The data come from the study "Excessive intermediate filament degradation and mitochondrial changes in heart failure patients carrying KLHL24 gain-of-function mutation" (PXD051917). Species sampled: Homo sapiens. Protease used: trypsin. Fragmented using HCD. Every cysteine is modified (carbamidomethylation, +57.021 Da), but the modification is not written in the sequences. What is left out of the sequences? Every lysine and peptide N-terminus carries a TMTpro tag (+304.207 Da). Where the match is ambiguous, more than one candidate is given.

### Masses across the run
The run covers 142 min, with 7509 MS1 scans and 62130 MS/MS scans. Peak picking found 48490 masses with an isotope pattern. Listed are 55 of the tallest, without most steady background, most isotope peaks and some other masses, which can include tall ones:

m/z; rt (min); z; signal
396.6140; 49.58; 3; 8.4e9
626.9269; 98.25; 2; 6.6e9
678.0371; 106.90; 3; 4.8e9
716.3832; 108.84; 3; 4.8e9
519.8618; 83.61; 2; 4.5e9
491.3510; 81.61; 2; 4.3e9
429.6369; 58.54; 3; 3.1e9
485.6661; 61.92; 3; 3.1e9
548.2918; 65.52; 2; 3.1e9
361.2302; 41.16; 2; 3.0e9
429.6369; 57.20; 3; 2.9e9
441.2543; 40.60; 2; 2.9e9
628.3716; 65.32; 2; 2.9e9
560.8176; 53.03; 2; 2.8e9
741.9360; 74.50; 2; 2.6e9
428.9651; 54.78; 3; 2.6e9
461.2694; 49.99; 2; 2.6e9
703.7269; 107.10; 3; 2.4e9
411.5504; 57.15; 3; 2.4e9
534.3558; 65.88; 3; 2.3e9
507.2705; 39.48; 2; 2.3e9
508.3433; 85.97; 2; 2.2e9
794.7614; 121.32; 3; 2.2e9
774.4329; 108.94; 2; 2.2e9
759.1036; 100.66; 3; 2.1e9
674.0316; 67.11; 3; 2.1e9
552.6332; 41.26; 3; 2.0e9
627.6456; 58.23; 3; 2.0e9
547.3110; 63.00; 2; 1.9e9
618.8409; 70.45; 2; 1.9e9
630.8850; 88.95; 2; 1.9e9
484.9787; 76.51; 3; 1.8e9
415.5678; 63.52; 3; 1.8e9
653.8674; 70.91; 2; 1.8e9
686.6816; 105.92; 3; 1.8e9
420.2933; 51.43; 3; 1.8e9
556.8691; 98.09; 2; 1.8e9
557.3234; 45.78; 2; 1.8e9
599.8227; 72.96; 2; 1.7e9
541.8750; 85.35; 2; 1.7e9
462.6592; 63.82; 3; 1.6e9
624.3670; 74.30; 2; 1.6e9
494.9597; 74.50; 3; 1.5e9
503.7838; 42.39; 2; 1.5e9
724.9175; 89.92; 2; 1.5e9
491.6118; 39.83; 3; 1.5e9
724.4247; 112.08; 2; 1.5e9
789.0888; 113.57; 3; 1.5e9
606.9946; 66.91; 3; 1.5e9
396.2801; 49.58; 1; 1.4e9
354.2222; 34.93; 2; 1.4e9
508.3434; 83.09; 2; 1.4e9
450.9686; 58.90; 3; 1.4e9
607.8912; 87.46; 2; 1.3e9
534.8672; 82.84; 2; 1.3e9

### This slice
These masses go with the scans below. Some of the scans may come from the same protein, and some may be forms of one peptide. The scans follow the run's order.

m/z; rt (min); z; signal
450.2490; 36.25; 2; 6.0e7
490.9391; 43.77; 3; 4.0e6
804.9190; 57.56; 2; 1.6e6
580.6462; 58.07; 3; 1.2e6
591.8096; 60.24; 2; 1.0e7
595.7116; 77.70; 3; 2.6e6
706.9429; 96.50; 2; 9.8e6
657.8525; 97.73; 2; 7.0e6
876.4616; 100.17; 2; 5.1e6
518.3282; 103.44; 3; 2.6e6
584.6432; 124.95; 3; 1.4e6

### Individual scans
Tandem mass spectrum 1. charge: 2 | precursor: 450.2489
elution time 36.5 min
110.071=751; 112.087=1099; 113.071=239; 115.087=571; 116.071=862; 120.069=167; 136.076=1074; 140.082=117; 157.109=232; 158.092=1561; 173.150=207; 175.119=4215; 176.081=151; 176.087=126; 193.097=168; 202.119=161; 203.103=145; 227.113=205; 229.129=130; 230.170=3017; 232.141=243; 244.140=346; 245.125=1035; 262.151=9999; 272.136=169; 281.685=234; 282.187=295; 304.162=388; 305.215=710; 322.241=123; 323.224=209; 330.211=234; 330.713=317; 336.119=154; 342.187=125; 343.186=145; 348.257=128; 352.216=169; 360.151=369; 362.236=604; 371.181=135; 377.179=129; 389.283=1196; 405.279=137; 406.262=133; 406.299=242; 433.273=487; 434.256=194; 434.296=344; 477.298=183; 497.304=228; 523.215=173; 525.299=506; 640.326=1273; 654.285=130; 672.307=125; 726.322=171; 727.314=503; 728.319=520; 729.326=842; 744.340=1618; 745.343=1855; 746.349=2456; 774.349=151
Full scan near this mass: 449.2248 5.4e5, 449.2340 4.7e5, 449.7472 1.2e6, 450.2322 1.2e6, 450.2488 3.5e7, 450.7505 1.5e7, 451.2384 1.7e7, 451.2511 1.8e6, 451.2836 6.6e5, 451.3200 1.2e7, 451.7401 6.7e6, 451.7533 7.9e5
Match: unidentified

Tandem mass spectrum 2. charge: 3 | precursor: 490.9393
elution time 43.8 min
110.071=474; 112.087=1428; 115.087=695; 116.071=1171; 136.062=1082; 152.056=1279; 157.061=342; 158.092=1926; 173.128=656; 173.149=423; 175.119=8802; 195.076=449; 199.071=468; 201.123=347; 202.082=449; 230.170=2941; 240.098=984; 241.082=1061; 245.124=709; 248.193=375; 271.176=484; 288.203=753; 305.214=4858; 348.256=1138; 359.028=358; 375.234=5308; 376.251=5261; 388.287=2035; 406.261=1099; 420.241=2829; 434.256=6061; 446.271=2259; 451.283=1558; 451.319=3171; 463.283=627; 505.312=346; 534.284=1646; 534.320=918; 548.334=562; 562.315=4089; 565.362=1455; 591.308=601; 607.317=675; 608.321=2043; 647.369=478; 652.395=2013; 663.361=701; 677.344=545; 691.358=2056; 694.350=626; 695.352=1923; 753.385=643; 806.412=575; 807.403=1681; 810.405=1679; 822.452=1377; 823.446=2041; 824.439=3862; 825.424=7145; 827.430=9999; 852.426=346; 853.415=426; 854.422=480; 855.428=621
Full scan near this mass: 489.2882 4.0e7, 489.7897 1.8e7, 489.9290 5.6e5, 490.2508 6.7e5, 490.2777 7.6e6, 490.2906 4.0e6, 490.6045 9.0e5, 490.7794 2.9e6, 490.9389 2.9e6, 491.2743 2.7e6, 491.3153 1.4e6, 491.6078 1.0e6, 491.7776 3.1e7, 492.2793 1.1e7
Match: EQEQSNK
Chance of being right: 0.98
Peak assignments:
110.071=474 none; 112.087=1428 none; 115.087=695 none; 116.071=1171 none; 136.062=1082 none; 152.056=1279 none; 157.061=342 none; 158.092=1926 none; 173.128=656 none; 173.149=423 none; 175.119=8802 none; 195.076=449 none; 199.071=468 none; 201.123=347 none; 202.082=449 none; 230.170=2941 none; 240.098=984 none; 241.082=1061 none; 245.124=709 none; 248.193=375 none; 271.176=484 none; 288.203=753 none; 305.214=4858 cleaved tag; 348.256=1138 none; 359.028=358 none; 375.234=5308 none; 376.251=5261 none; 388.287=2035 none; 406.261=1099 a1; 420.241=2829 none; 434.256=6061 b1; 446.271=2259 none; 451.283=1558 none; 451.319=3171 y1; 463.283=627 none; 505.312=346 none; 534.284=1646 none; 534.320=918 a2; 548.334=562 y2-NH3; 562.315=4089 b2; 565.362=1455 y2; 591.308=601 none; 607.317=675 none; 608.321=2043 none; 647.369=478 none; 652.395=2013 y3; 663.361=701 a3; 677.344=545 none; 691.358=2056 b3; 694.350=626 none; 695.352=1923 none; 753.385=643 none; 806.412=575 none; 807.403=1681 none; 810.405=1679 none; 822.452=1377 none; 823.446=2041 none; 824.439=3862 none; 825.424=7145 none; 827.430=9999 none; 852.426=346 none; 853.415=426 none; 854.422=480 none; 855.428=621 none

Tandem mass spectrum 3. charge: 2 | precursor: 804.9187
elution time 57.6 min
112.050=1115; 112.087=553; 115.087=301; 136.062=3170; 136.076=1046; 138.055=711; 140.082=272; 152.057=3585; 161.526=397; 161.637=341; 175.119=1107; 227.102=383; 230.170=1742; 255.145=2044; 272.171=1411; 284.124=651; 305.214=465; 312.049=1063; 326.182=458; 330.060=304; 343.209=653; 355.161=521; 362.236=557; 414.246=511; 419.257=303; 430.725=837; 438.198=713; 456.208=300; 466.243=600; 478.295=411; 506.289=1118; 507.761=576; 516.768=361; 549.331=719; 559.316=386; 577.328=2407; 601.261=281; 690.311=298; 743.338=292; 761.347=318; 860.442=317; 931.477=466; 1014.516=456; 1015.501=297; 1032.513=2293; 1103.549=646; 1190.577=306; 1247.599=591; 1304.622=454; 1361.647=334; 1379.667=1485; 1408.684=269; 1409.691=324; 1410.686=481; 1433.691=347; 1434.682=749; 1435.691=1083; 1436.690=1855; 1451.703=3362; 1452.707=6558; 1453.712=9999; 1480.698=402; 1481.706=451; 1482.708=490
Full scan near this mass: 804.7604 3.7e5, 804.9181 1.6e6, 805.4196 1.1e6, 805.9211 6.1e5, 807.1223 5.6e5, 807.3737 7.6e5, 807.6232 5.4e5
Match: GGSAPEGATYAAPR
Chance of being right: 0.99
Peak assignments:
112.050=1115 none; 112.087=553 imm R-NH3; 115.087=301 none; 136.062=3170 none; 136.076=1046 imm Y; 138.055=711 none; 140.082=272 none; 152.057=3585 none; 161.526=397 none; 161.637=341 none; 175.119=1107 y1; 227.102=383 none; 230.170=1742 none; 255.145=2044 y2-NH3; 272.171=1411 y2; 284.124=651 internal PEG; 305.214=465 cleaved tag; 312.049=1063 none; 326.182=458 y3-NH3; 330.060=304 none; 343.209=653 y3; 355.161=521 internal APEG; 362.236=557 b1; 414.246=511 y4; 419.257=303 b2; 430.725=837 none; 438.198=713 none; 456.208=300 internal PEGAT; 466.243=600 none; 478.295=411 a3; 506.289=1118 b3; 507.761=576 none; 516.768=361 none; 549.331=719 a4; 559.316=386 b4-H2O; 577.328=2407 b4; 601.261=281 none; 690.311=298 none; 743.338=292 none; 761.347=318 none; 860.442=317 b7; 931.477=466 b8; 1014.516=456 b9-H2O; 1015.501=297 none; 1032.513=2293 none; 1103.549=646 y11; 1190.577=306 y12; 1247.599=591 y13; 1304.622=454 none; 1361.647=334 none; 1379.667=1485 none; 1408.684=269 none; 1409.691=324 none; 1410.686=481 none; 1433.691=347 none; 1434.682=749 none; 1435.691=1083 none; 1436.690=1855 none; 1451.703=3362 none; 1452.707=6558 none; 1453.712=9999 none; 1480.698=402 none; 1481.706=451 none; 1482.708=490 none

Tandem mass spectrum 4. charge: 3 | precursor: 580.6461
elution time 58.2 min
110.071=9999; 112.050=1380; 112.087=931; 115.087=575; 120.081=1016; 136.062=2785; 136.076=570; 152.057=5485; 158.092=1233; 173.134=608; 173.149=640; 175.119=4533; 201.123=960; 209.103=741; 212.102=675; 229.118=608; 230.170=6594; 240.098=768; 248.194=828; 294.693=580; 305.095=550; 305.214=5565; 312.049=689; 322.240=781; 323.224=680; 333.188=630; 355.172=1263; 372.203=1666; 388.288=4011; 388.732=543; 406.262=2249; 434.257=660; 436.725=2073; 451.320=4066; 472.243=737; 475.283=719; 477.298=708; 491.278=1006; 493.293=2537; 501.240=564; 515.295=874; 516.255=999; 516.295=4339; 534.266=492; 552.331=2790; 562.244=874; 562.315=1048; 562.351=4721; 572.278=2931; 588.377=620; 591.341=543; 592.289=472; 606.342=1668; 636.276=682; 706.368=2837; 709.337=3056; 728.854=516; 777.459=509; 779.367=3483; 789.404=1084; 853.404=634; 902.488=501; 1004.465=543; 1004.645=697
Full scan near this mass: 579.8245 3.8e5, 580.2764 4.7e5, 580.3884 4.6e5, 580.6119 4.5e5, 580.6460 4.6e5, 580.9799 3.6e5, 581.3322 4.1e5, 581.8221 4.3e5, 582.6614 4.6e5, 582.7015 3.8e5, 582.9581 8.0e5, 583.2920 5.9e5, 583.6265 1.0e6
Match: unassigned

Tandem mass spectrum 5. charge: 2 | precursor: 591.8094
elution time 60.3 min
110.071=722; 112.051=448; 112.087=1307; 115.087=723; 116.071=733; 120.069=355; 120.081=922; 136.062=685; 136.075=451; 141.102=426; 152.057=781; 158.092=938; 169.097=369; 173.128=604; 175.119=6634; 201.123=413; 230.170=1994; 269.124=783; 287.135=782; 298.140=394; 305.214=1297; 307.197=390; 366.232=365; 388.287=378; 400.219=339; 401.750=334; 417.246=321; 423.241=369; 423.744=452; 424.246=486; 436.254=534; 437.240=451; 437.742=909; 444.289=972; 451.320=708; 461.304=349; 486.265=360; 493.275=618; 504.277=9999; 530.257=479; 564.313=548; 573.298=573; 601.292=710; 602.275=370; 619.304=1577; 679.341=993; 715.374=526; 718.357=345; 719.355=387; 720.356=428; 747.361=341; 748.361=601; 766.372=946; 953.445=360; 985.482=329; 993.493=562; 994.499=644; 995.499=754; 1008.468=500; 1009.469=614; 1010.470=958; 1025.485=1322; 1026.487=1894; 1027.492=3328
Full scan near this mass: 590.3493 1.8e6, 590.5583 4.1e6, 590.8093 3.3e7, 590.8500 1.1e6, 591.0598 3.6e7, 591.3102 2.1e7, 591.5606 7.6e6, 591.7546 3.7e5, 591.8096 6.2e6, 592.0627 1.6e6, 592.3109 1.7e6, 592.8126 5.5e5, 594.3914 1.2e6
Match: GMEGSLER
Chance of being right: 0.80
Peak assignments:
110.071=722 none; 112.051=448 none; 112.087=1307 imm R-NH3; 115.087=723 none; 116.071=733 none; 120.069=355 none; 120.081=922 none; 136.062=685 none; 136.075=451 none; 141.102=426 none; 152.057=781 none; 158.092=938 y1-NH3; 169.097=369 none; 173.128=604 none; 175.119=6634 y1; 201.123=413 none; 230.170=1994 none; 269.124=783 none; 287.135=782 y2-NH3; 298.140=394 none; 305.214=1297 cleaved tag; 307.197=390 none; 366.232=365 none; 388.287=378 none; 400.219=339 y3-NH3; 401.750=334 none; 417.246=321 y3; 423.241=369 none; 423.744=452 none; 424.246=486 none; 436.254=534 none; 437.240=451 none; 437.742=909 none; 444.289=972 none; 451.320=708 none; 461.304=349 none; 486.265=360 y4-H2O; 493.275=618 b2; 504.277=9999 y4; 530.257=479 none; 564.313=548 none; 573.298=573 none; 601.292=710 none; 602.275=370 none; 619.304=1577 none; 679.341=993 b4; 715.374=526 none; 718.357=345 none; 719.355=387 none; 720.356=428 none; 747.361=341 none; 748.361=601 b5-H2O; 766.372=946 b5; 953.445=360 none; 985.482=329 none; 993.493=562 none; 994.499=644 none; 995.499=754 none; 1008.468=500 none; 1009.469=614 none; 1010.470=958 none; 1025.485=1322 none; 1026.487=1894 none; 1027.492=3328 none

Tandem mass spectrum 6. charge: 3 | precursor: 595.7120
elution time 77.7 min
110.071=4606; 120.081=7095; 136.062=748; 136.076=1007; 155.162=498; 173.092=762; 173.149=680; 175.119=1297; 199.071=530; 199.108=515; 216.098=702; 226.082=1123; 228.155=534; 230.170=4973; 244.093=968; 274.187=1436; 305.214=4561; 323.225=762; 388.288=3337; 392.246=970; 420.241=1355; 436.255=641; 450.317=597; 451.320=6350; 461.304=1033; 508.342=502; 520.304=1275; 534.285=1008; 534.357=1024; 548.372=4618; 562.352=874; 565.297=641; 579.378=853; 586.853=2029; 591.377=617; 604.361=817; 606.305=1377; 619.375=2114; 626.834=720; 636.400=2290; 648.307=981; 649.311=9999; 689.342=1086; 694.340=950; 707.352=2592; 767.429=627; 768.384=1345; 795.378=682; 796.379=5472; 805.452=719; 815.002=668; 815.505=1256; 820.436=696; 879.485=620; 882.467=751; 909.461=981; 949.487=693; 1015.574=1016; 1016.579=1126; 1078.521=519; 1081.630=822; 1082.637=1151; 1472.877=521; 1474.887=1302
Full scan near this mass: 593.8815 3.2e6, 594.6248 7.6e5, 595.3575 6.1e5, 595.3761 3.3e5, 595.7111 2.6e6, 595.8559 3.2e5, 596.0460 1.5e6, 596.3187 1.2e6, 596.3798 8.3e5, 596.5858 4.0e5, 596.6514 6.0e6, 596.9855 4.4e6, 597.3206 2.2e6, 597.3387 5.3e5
Match: SQVWKPK
Chance of being right: 0.99
Peak assignments:
110.071=4606 none; 120.081=7095 none; 136.062=748 none; 136.076=1007 none; 155.162=498 none; 173.092=762 none; 173.149=680 none; 175.119=1297 none; 199.071=530 none; 199.108=515 none; 216.098=702 none; 226.082=1123 none; 228.155=534 none; 230.170=4973 none; 244.093=968 none; 274.187=1436 none; 305.214=4561 cleaved tag; 323.225=762 none; 388.288=3337 none; 392.246=970 b1; 420.241=1355 none; 436.255=641 none; 450.317=597 none; 451.320=6350 y1; 461.304=1033 none; 508.342=502 none; 520.304=1275 b2; 534.285=1008 none; 534.357=1024 none; 548.372=4618 y2; 562.352=874 none; 565.297=641 none; 579.378=853 none; 586.853=2029 none; 591.377=617 a3; 604.361=817 none; 606.305=1377 none; 619.375=2114 b3; 626.834=720 none; 636.400=2290 none; 648.307=981 none; 649.311=9999 none; 689.342=1086 none; 694.340=950 none; 707.352=2592 none; 767.429=627 none; 768.384=1345 none; 795.378=682 none; 796.379=5472 none; 805.452=719 b4; 815.002=668 none; 815.505=1256 none; 820.436=696 none; 879.485=620 none; 882.467=751 none; 909.461=981 none; 949.487=693 none; 1015.574=1016 none; 1016.579=1126 none; 1078.521=519 none; 1081.630=822 none; 1082.637=1151 none; 1472.877=521 none; 1474.887=1302 none
Likely co-fragmented peptide: DNDFINEGQK/3 at m/z 596.65, with 534.285 = b2, 579.378 = y2, 636.400 = y3, 649.311 = b3, 796.379 = b4, 879.485 = y5, 909.461 = b5

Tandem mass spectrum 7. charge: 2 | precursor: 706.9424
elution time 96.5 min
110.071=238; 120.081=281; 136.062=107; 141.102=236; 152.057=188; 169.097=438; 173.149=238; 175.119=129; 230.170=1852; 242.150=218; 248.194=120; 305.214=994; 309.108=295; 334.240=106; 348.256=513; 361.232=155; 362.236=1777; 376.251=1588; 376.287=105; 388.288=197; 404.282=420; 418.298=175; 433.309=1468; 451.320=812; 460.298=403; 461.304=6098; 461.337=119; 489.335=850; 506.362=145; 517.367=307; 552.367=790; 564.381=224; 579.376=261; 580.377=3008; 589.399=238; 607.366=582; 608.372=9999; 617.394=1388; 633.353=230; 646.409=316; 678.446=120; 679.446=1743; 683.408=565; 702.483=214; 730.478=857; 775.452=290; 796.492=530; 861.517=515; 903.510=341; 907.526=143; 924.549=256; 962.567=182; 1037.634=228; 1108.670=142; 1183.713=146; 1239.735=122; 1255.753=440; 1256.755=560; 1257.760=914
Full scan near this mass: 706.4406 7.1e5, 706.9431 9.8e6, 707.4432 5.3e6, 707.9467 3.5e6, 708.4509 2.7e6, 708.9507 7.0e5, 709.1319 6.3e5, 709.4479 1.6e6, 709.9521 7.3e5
Match: ALQLMTK
Chance of being right: 0.99
Peak assignments:
110.071=238 none; 120.081=281 none; 136.062=107 none; 141.102=236 none; 152.057=188 none; 169.097=438 none; 173.149=238 none; 175.119=129 none; 230.170=1852 none; 242.150=218 none; 248.194=120 none; 305.214=994 cleaved tag; 309.108=295 none; 334.240=106 none; 348.256=513 a1; 361.232=155 none; 362.236=1777 none; 376.251=1588 b1; 376.287=105 none; 388.288=197 none; 404.282=420 none; 418.298=175 none; 433.309=1468 y1-H2O; 451.320=812 y1; 460.298=403 none; 461.304=6098 none; 461.337=119 a2; 489.335=850 b2; 506.362=145 none; 517.367=307 none; 552.367=790 y2; 564.381=224 none; 579.376=261 none; 580.377=3008 none; 589.399=238 a3; 607.366=582 none; 608.372=9999 none; 617.394=1388 b3; 633.353=230 none; 646.409=316 none; 678.446=120 none; 679.446=1743 none; 683.408=565 y3; 702.483=214 a4; 730.478=857 b4; 775.452=290 none; 796.492=530 y4; 861.517=515 b5; 903.510=341 none; 907.526=143 y5-NH3; 924.549=256 y5; 962.567=182 b6; 1037.634=228 y6; 1108.670=142 none; 1183.713=146 none; 1239.735=122 none; 1255.753=440 none; 1256.755=560 none; 1257.760=914 none

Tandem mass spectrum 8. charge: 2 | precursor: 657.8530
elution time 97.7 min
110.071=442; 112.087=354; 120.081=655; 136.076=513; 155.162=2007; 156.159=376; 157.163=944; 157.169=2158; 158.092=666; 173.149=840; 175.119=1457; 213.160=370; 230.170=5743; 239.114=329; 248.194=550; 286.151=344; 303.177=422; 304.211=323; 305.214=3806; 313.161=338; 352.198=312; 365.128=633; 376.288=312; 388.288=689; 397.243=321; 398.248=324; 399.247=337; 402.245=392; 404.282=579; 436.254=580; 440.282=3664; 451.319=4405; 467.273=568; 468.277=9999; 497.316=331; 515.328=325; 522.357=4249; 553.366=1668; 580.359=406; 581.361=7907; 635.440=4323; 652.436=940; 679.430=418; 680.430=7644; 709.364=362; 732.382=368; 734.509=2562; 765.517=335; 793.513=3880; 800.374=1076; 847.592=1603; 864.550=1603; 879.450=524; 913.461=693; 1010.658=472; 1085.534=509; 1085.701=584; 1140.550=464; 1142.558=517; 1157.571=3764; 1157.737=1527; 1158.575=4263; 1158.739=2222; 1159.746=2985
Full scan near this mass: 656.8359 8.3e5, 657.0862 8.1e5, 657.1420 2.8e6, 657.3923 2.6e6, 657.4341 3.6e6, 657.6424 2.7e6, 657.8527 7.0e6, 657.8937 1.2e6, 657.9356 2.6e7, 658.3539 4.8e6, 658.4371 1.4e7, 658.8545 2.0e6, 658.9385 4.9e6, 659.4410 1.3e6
Match: MFGCLVAGR
Chance of being right: 0.90
Peak assignments:
110.071=442 none; 112.087=354 imm R-NH3; 120.081=655 imm F; 136.076=513 none; 155.162=2007 none; 156.159=376 none; 157.163=944 none; 157.169=2158 none; 158.092=666 y1-NH3; 173.149=840 none; 175.119=1457 y1; 213.160=370 none; 230.170=5743 none; 239.114=329 none; 248.194=550 none; 286.151=344 y3-NH3; 303.177=422 y3; 304.211=323 none; 305.214=3806 cleaved tag; 313.161=338 none; 352.198=312 none; 365.128=633 none; 376.288=312 none; 388.288=689 none; 397.243=321 none; 398.248=324 none; 399.247=337 none; 402.245=392 y4; 404.282=579 none; 436.254=580 b1; 440.282=3664 none; 451.319=4405 none; 467.273=568 none; 468.277=9999 none; 497.316=331 none; 515.328=325 y5; 522.357=4249 none; 553.366=1668 none; 580.359=406 none; 581.361=7907 none; 635.440=4323 none; 652.436=940 none; 679.430=418 none; 680.430=7644 none; 709.364=362 none; 732.382=368 y7; 734.509=2562 none; 765.517=335 none; 793.513=3880 none; 800.374=1076 b4; 847.592=1603 none; 864.550=1603 none; 879.450=524 y8; 913.461=693 b5; 1010.658=472 none; 1085.534=509 none; 1085.701=584 none; 1140.550=464 none; 1142.558=517 none; 1157.571=3764 none; 1157.737=1527 none; 1158.575=4263 none; 1158.739=2222 none; 1159.746=2985 none

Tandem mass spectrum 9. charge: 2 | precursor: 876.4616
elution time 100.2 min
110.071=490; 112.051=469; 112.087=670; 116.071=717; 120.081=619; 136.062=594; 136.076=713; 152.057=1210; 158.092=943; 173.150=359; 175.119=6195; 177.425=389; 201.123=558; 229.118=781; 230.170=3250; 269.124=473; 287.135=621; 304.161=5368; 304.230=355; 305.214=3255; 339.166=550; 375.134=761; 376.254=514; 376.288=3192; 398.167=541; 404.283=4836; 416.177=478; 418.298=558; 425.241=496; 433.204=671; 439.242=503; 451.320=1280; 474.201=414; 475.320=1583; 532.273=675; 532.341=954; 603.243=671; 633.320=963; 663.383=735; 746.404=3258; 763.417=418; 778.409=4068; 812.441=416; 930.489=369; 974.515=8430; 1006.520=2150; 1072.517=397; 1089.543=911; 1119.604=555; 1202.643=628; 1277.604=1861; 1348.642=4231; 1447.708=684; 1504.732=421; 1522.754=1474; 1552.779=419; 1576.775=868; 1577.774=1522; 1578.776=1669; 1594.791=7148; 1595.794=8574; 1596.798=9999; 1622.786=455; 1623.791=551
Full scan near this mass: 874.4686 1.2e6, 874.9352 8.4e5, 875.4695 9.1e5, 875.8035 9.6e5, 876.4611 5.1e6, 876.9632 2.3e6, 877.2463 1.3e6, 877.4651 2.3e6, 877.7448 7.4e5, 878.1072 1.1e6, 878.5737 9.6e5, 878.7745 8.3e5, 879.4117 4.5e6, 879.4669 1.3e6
Match: VAGMDVELTVEER
Chance of being right: 0.99
Peak assignments:
110.071=490 none; 112.051=469 none; 112.087=670 imm R-NH3; 116.071=717 none; 120.081=619 none; 136.062=594 none; 136.076=713 none; 152.057=1210 none; 158.092=943 y1-NH3; 173.150=359 none; 175.119=6195 y1; 177.425=389 none; 201.123=558 internal TV; 229.118=781 internal VE; 230.170=3250 none; 269.124=473 none; 287.135=621 y2-NH3; 304.161=5368 y2; 304.230=355 none; 305.214=3255 cleaved tag; 339.166=550 none; 375.134=761 internal AGMD; 376.254=514 none; 376.288=3192 a1; 398.167=541 none; 404.283=4836 b1; 416.177=478 y3-NH3; 418.298=558 none; 425.241=496 none; 433.204=671 y3; 439.242=503 none; 451.320=1280 none; 474.201=414 none; 475.320=1583 b2; 532.273=675 y4; 532.341=954 b3; 603.243=671 none; 633.320=963 y5; 663.383=735 b4; 746.404=3258 y6; 763.417=418 none; 778.409=4068 b5; 812.441=416 none; 930.489=369 none; 974.515=8430 y8; 1006.520=2150 b7; 1072.517=397 y9-NH3; 1089.543=911 y9; 1119.604=555 b8; 1202.643=628 b9-H2O; 1277.604=1861 y11; 1348.642=4231 y12; 1447.708=684 none; 1504.732=421 none; 1522.754=1474 none; 1552.779=419 none; 1576.775=868 none; 1577.774=1522 none; 1578.776=1669 none; 1594.791=7148 none; 1595.794=8574 none; 1596.798=9999 none; 1622.786=455 none; 1623.791=551 none

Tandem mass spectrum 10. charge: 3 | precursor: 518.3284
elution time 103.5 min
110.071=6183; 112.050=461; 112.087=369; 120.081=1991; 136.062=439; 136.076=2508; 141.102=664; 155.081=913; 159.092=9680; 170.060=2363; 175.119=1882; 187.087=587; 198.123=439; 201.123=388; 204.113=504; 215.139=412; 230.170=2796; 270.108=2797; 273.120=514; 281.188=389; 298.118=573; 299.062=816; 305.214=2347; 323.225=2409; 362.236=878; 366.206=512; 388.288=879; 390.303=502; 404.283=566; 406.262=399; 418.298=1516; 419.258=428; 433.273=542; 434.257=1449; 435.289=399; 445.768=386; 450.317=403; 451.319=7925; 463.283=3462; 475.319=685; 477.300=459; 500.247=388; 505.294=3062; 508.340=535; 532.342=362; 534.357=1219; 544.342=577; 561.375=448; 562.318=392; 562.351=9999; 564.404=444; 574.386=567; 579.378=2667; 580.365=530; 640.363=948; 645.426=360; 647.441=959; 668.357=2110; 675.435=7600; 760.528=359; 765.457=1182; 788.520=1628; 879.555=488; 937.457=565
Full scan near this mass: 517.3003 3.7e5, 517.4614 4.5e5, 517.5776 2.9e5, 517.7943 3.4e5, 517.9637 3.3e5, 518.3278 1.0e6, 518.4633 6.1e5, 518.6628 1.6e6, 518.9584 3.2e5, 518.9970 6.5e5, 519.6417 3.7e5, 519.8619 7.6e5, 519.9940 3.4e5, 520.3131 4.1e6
Match: GTVLIWQK
Chance of being right: 0.99
Peak assignments:
110.071=6183 none; 112.050=461 none; 112.087=369 none; 120.081=1991 none; 136.062=439 none; 136.076=2508 none; 141.102=664 none; 155.081=913 none; 159.092=9680 imm W; 170.060=2363 none; 175.119=1882 none; 187.087=587 none; 198.123=439 none; 201.123=388 internal TV; 204.113=504 none; 215.139=412 none; 230.170=2796 none; 270.108=2797 none; 273.120=514 none; 281.188=389 none; 298.118=573 none; 299.062=816 none; 305.214=2347 cleaved tag; 323.225=2409 none; 362.236=878 b1; 366.206=512 none; 388.288=879 none; 390.303=502 none; 404.283=566 none; 406.262=399 none; 418.298=1516 none; 419.258=428 none; 433.273=542 none; 434.257=1449 none; 435.289=399 a2; 445.768=386 none; 450.317=403 none; 451.319=7925 y1; 463.283=3462 b2; 475.319=685 none; 477.300=459 none; 500.247=388 none; 505.294=3062 none; 508.340=535 none; 532.342=362 none; 534.357=1219 a3; 544.342=577 b3-H2O; 561.375=448 none; 562.318=392 none; 562.351=9999 b3; 564.404=444 none; 574.386=567 none; 579.378=2667 y2; 580.365=530 none; 640.363=948 none; 645.426=360 none; 647.441=959 a4; 668.357=2110 none; 675.435=7600 b4; 760.528=359 a5; 765.457=1182 y3; 788.520=1628 b5; 879.555=488 none; 937.457=565 none

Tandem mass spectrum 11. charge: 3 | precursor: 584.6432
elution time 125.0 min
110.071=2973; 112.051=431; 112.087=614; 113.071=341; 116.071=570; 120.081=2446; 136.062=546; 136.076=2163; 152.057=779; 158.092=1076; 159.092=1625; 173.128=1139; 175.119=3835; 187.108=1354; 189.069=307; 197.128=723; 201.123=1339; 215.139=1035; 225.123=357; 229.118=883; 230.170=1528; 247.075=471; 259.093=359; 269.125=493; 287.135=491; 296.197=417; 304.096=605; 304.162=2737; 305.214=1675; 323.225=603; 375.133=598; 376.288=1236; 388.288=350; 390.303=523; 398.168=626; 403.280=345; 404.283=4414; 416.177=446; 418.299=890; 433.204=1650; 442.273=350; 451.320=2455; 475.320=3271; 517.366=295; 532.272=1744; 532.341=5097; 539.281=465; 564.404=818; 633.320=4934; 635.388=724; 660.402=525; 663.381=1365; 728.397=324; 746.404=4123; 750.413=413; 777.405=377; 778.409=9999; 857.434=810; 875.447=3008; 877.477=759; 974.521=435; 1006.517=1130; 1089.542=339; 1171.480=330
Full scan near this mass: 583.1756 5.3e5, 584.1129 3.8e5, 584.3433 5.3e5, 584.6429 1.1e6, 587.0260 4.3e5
Same neutral mass as scan 9, at another charge, but 25 min later. Shared peaks include that scan's y1, y2, y3, y4, y5, y6, y8 and y9.
Match: VAGMDVELTVEER
Chance of being right: 0.99
Peak assignments:
110.071=2973 none; 112.051=431 none; 112.087=614 imm R-NH3; 113.071=341 none; 116.071=570 none; 120.081=2446 none; 136.062=546 none; 136.076=2163 none; 152.057=779 none; 158.092=1076 y1-NH3; 159.092=1625 none; 173.128=1139 internal TV-CO; 175.119=3835 y1; 187.108=1354 none; 189.069=307 internal GM; 197.128=723 internal LT-H2O; 201.123=1339 internal TV; 215.139=1035 internal LT; 225.123=357 none; 229.118=883 internal VE; 230.170=1528 none; 247.075=471 internal MD; 259.093=359 internal EE; 269.125=493 none; 287.135=491 y2-NH3; 296.197=417 none; 304.096=605 internal GMD; 304.162=2737 y2; 305.214=1675 cleaved tag; 323.225=603 none; 375.133=598 internal AGMD; 376.288=1236 a1; 388.288=350 none; 390.303=523 none; 398.168=626 none; 403.280=345 none; 404.283=4414 b1; 416.177=446 y3-NH3; 418.299=890 none; 433.204=1650 y3; 442.273=350 none; 451.320=2455 none; 475.320=3271 b2; 517.366=295 none; 532.272=1744 y4; 532.341=5097 b3; 539.281=465 none; 564.404=818 none; 633.320=4934 y5; 635.388=724 a4; 660.402=525 none; 663.381=1365 b4; 728.397=324 y6-H2O; 746.404=4123 y6; 750.413=413 a5; 777.405=377 none; 778.409=9999 b5; 857.434=810 y7-H2O; 875.447=3008 y7; 877.477=759 b6; 974.521=435 y8; 1006.517=1130 b7; 1089.542=339 y9; 1171.480=330 none

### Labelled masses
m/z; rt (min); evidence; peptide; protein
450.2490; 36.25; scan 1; unlabelled; -
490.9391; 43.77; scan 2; EQEQSNK; MMAA
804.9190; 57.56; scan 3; GGSAPEGATYAAPR; CTNND2
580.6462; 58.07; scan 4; unlabelled; -
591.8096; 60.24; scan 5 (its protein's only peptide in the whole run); GMEGSLER (uncertain); ZNF438, if the peptide is right (rests on one peptide)
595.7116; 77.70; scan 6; SQVWKPK; MMAA
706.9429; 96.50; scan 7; ALQLMTK; THG1L
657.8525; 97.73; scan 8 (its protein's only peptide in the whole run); MFGCLVAGR; HIKESHI (rests on one peptide)
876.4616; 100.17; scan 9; VAGMDVELTVEER; YWHAE
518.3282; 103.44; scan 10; GTVLIWQK; THG1L
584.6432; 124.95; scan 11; VAGMDVELTVEER; YWHAE

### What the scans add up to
- Scans 2 and 6: 2 peptides of Methylmalonic aciduria type A protein, mitochondrial (MMAA, Q8IVH4). These scans cover residues 132-138 and 317-323 of its 418 residues.
- Scans 7 and 10: 2 peptides of Probable tRNA(His) guanylyltransferase (THG1L, Q9NWX6). These scans cover residues 79-85 and 238-245 of its 298 residues.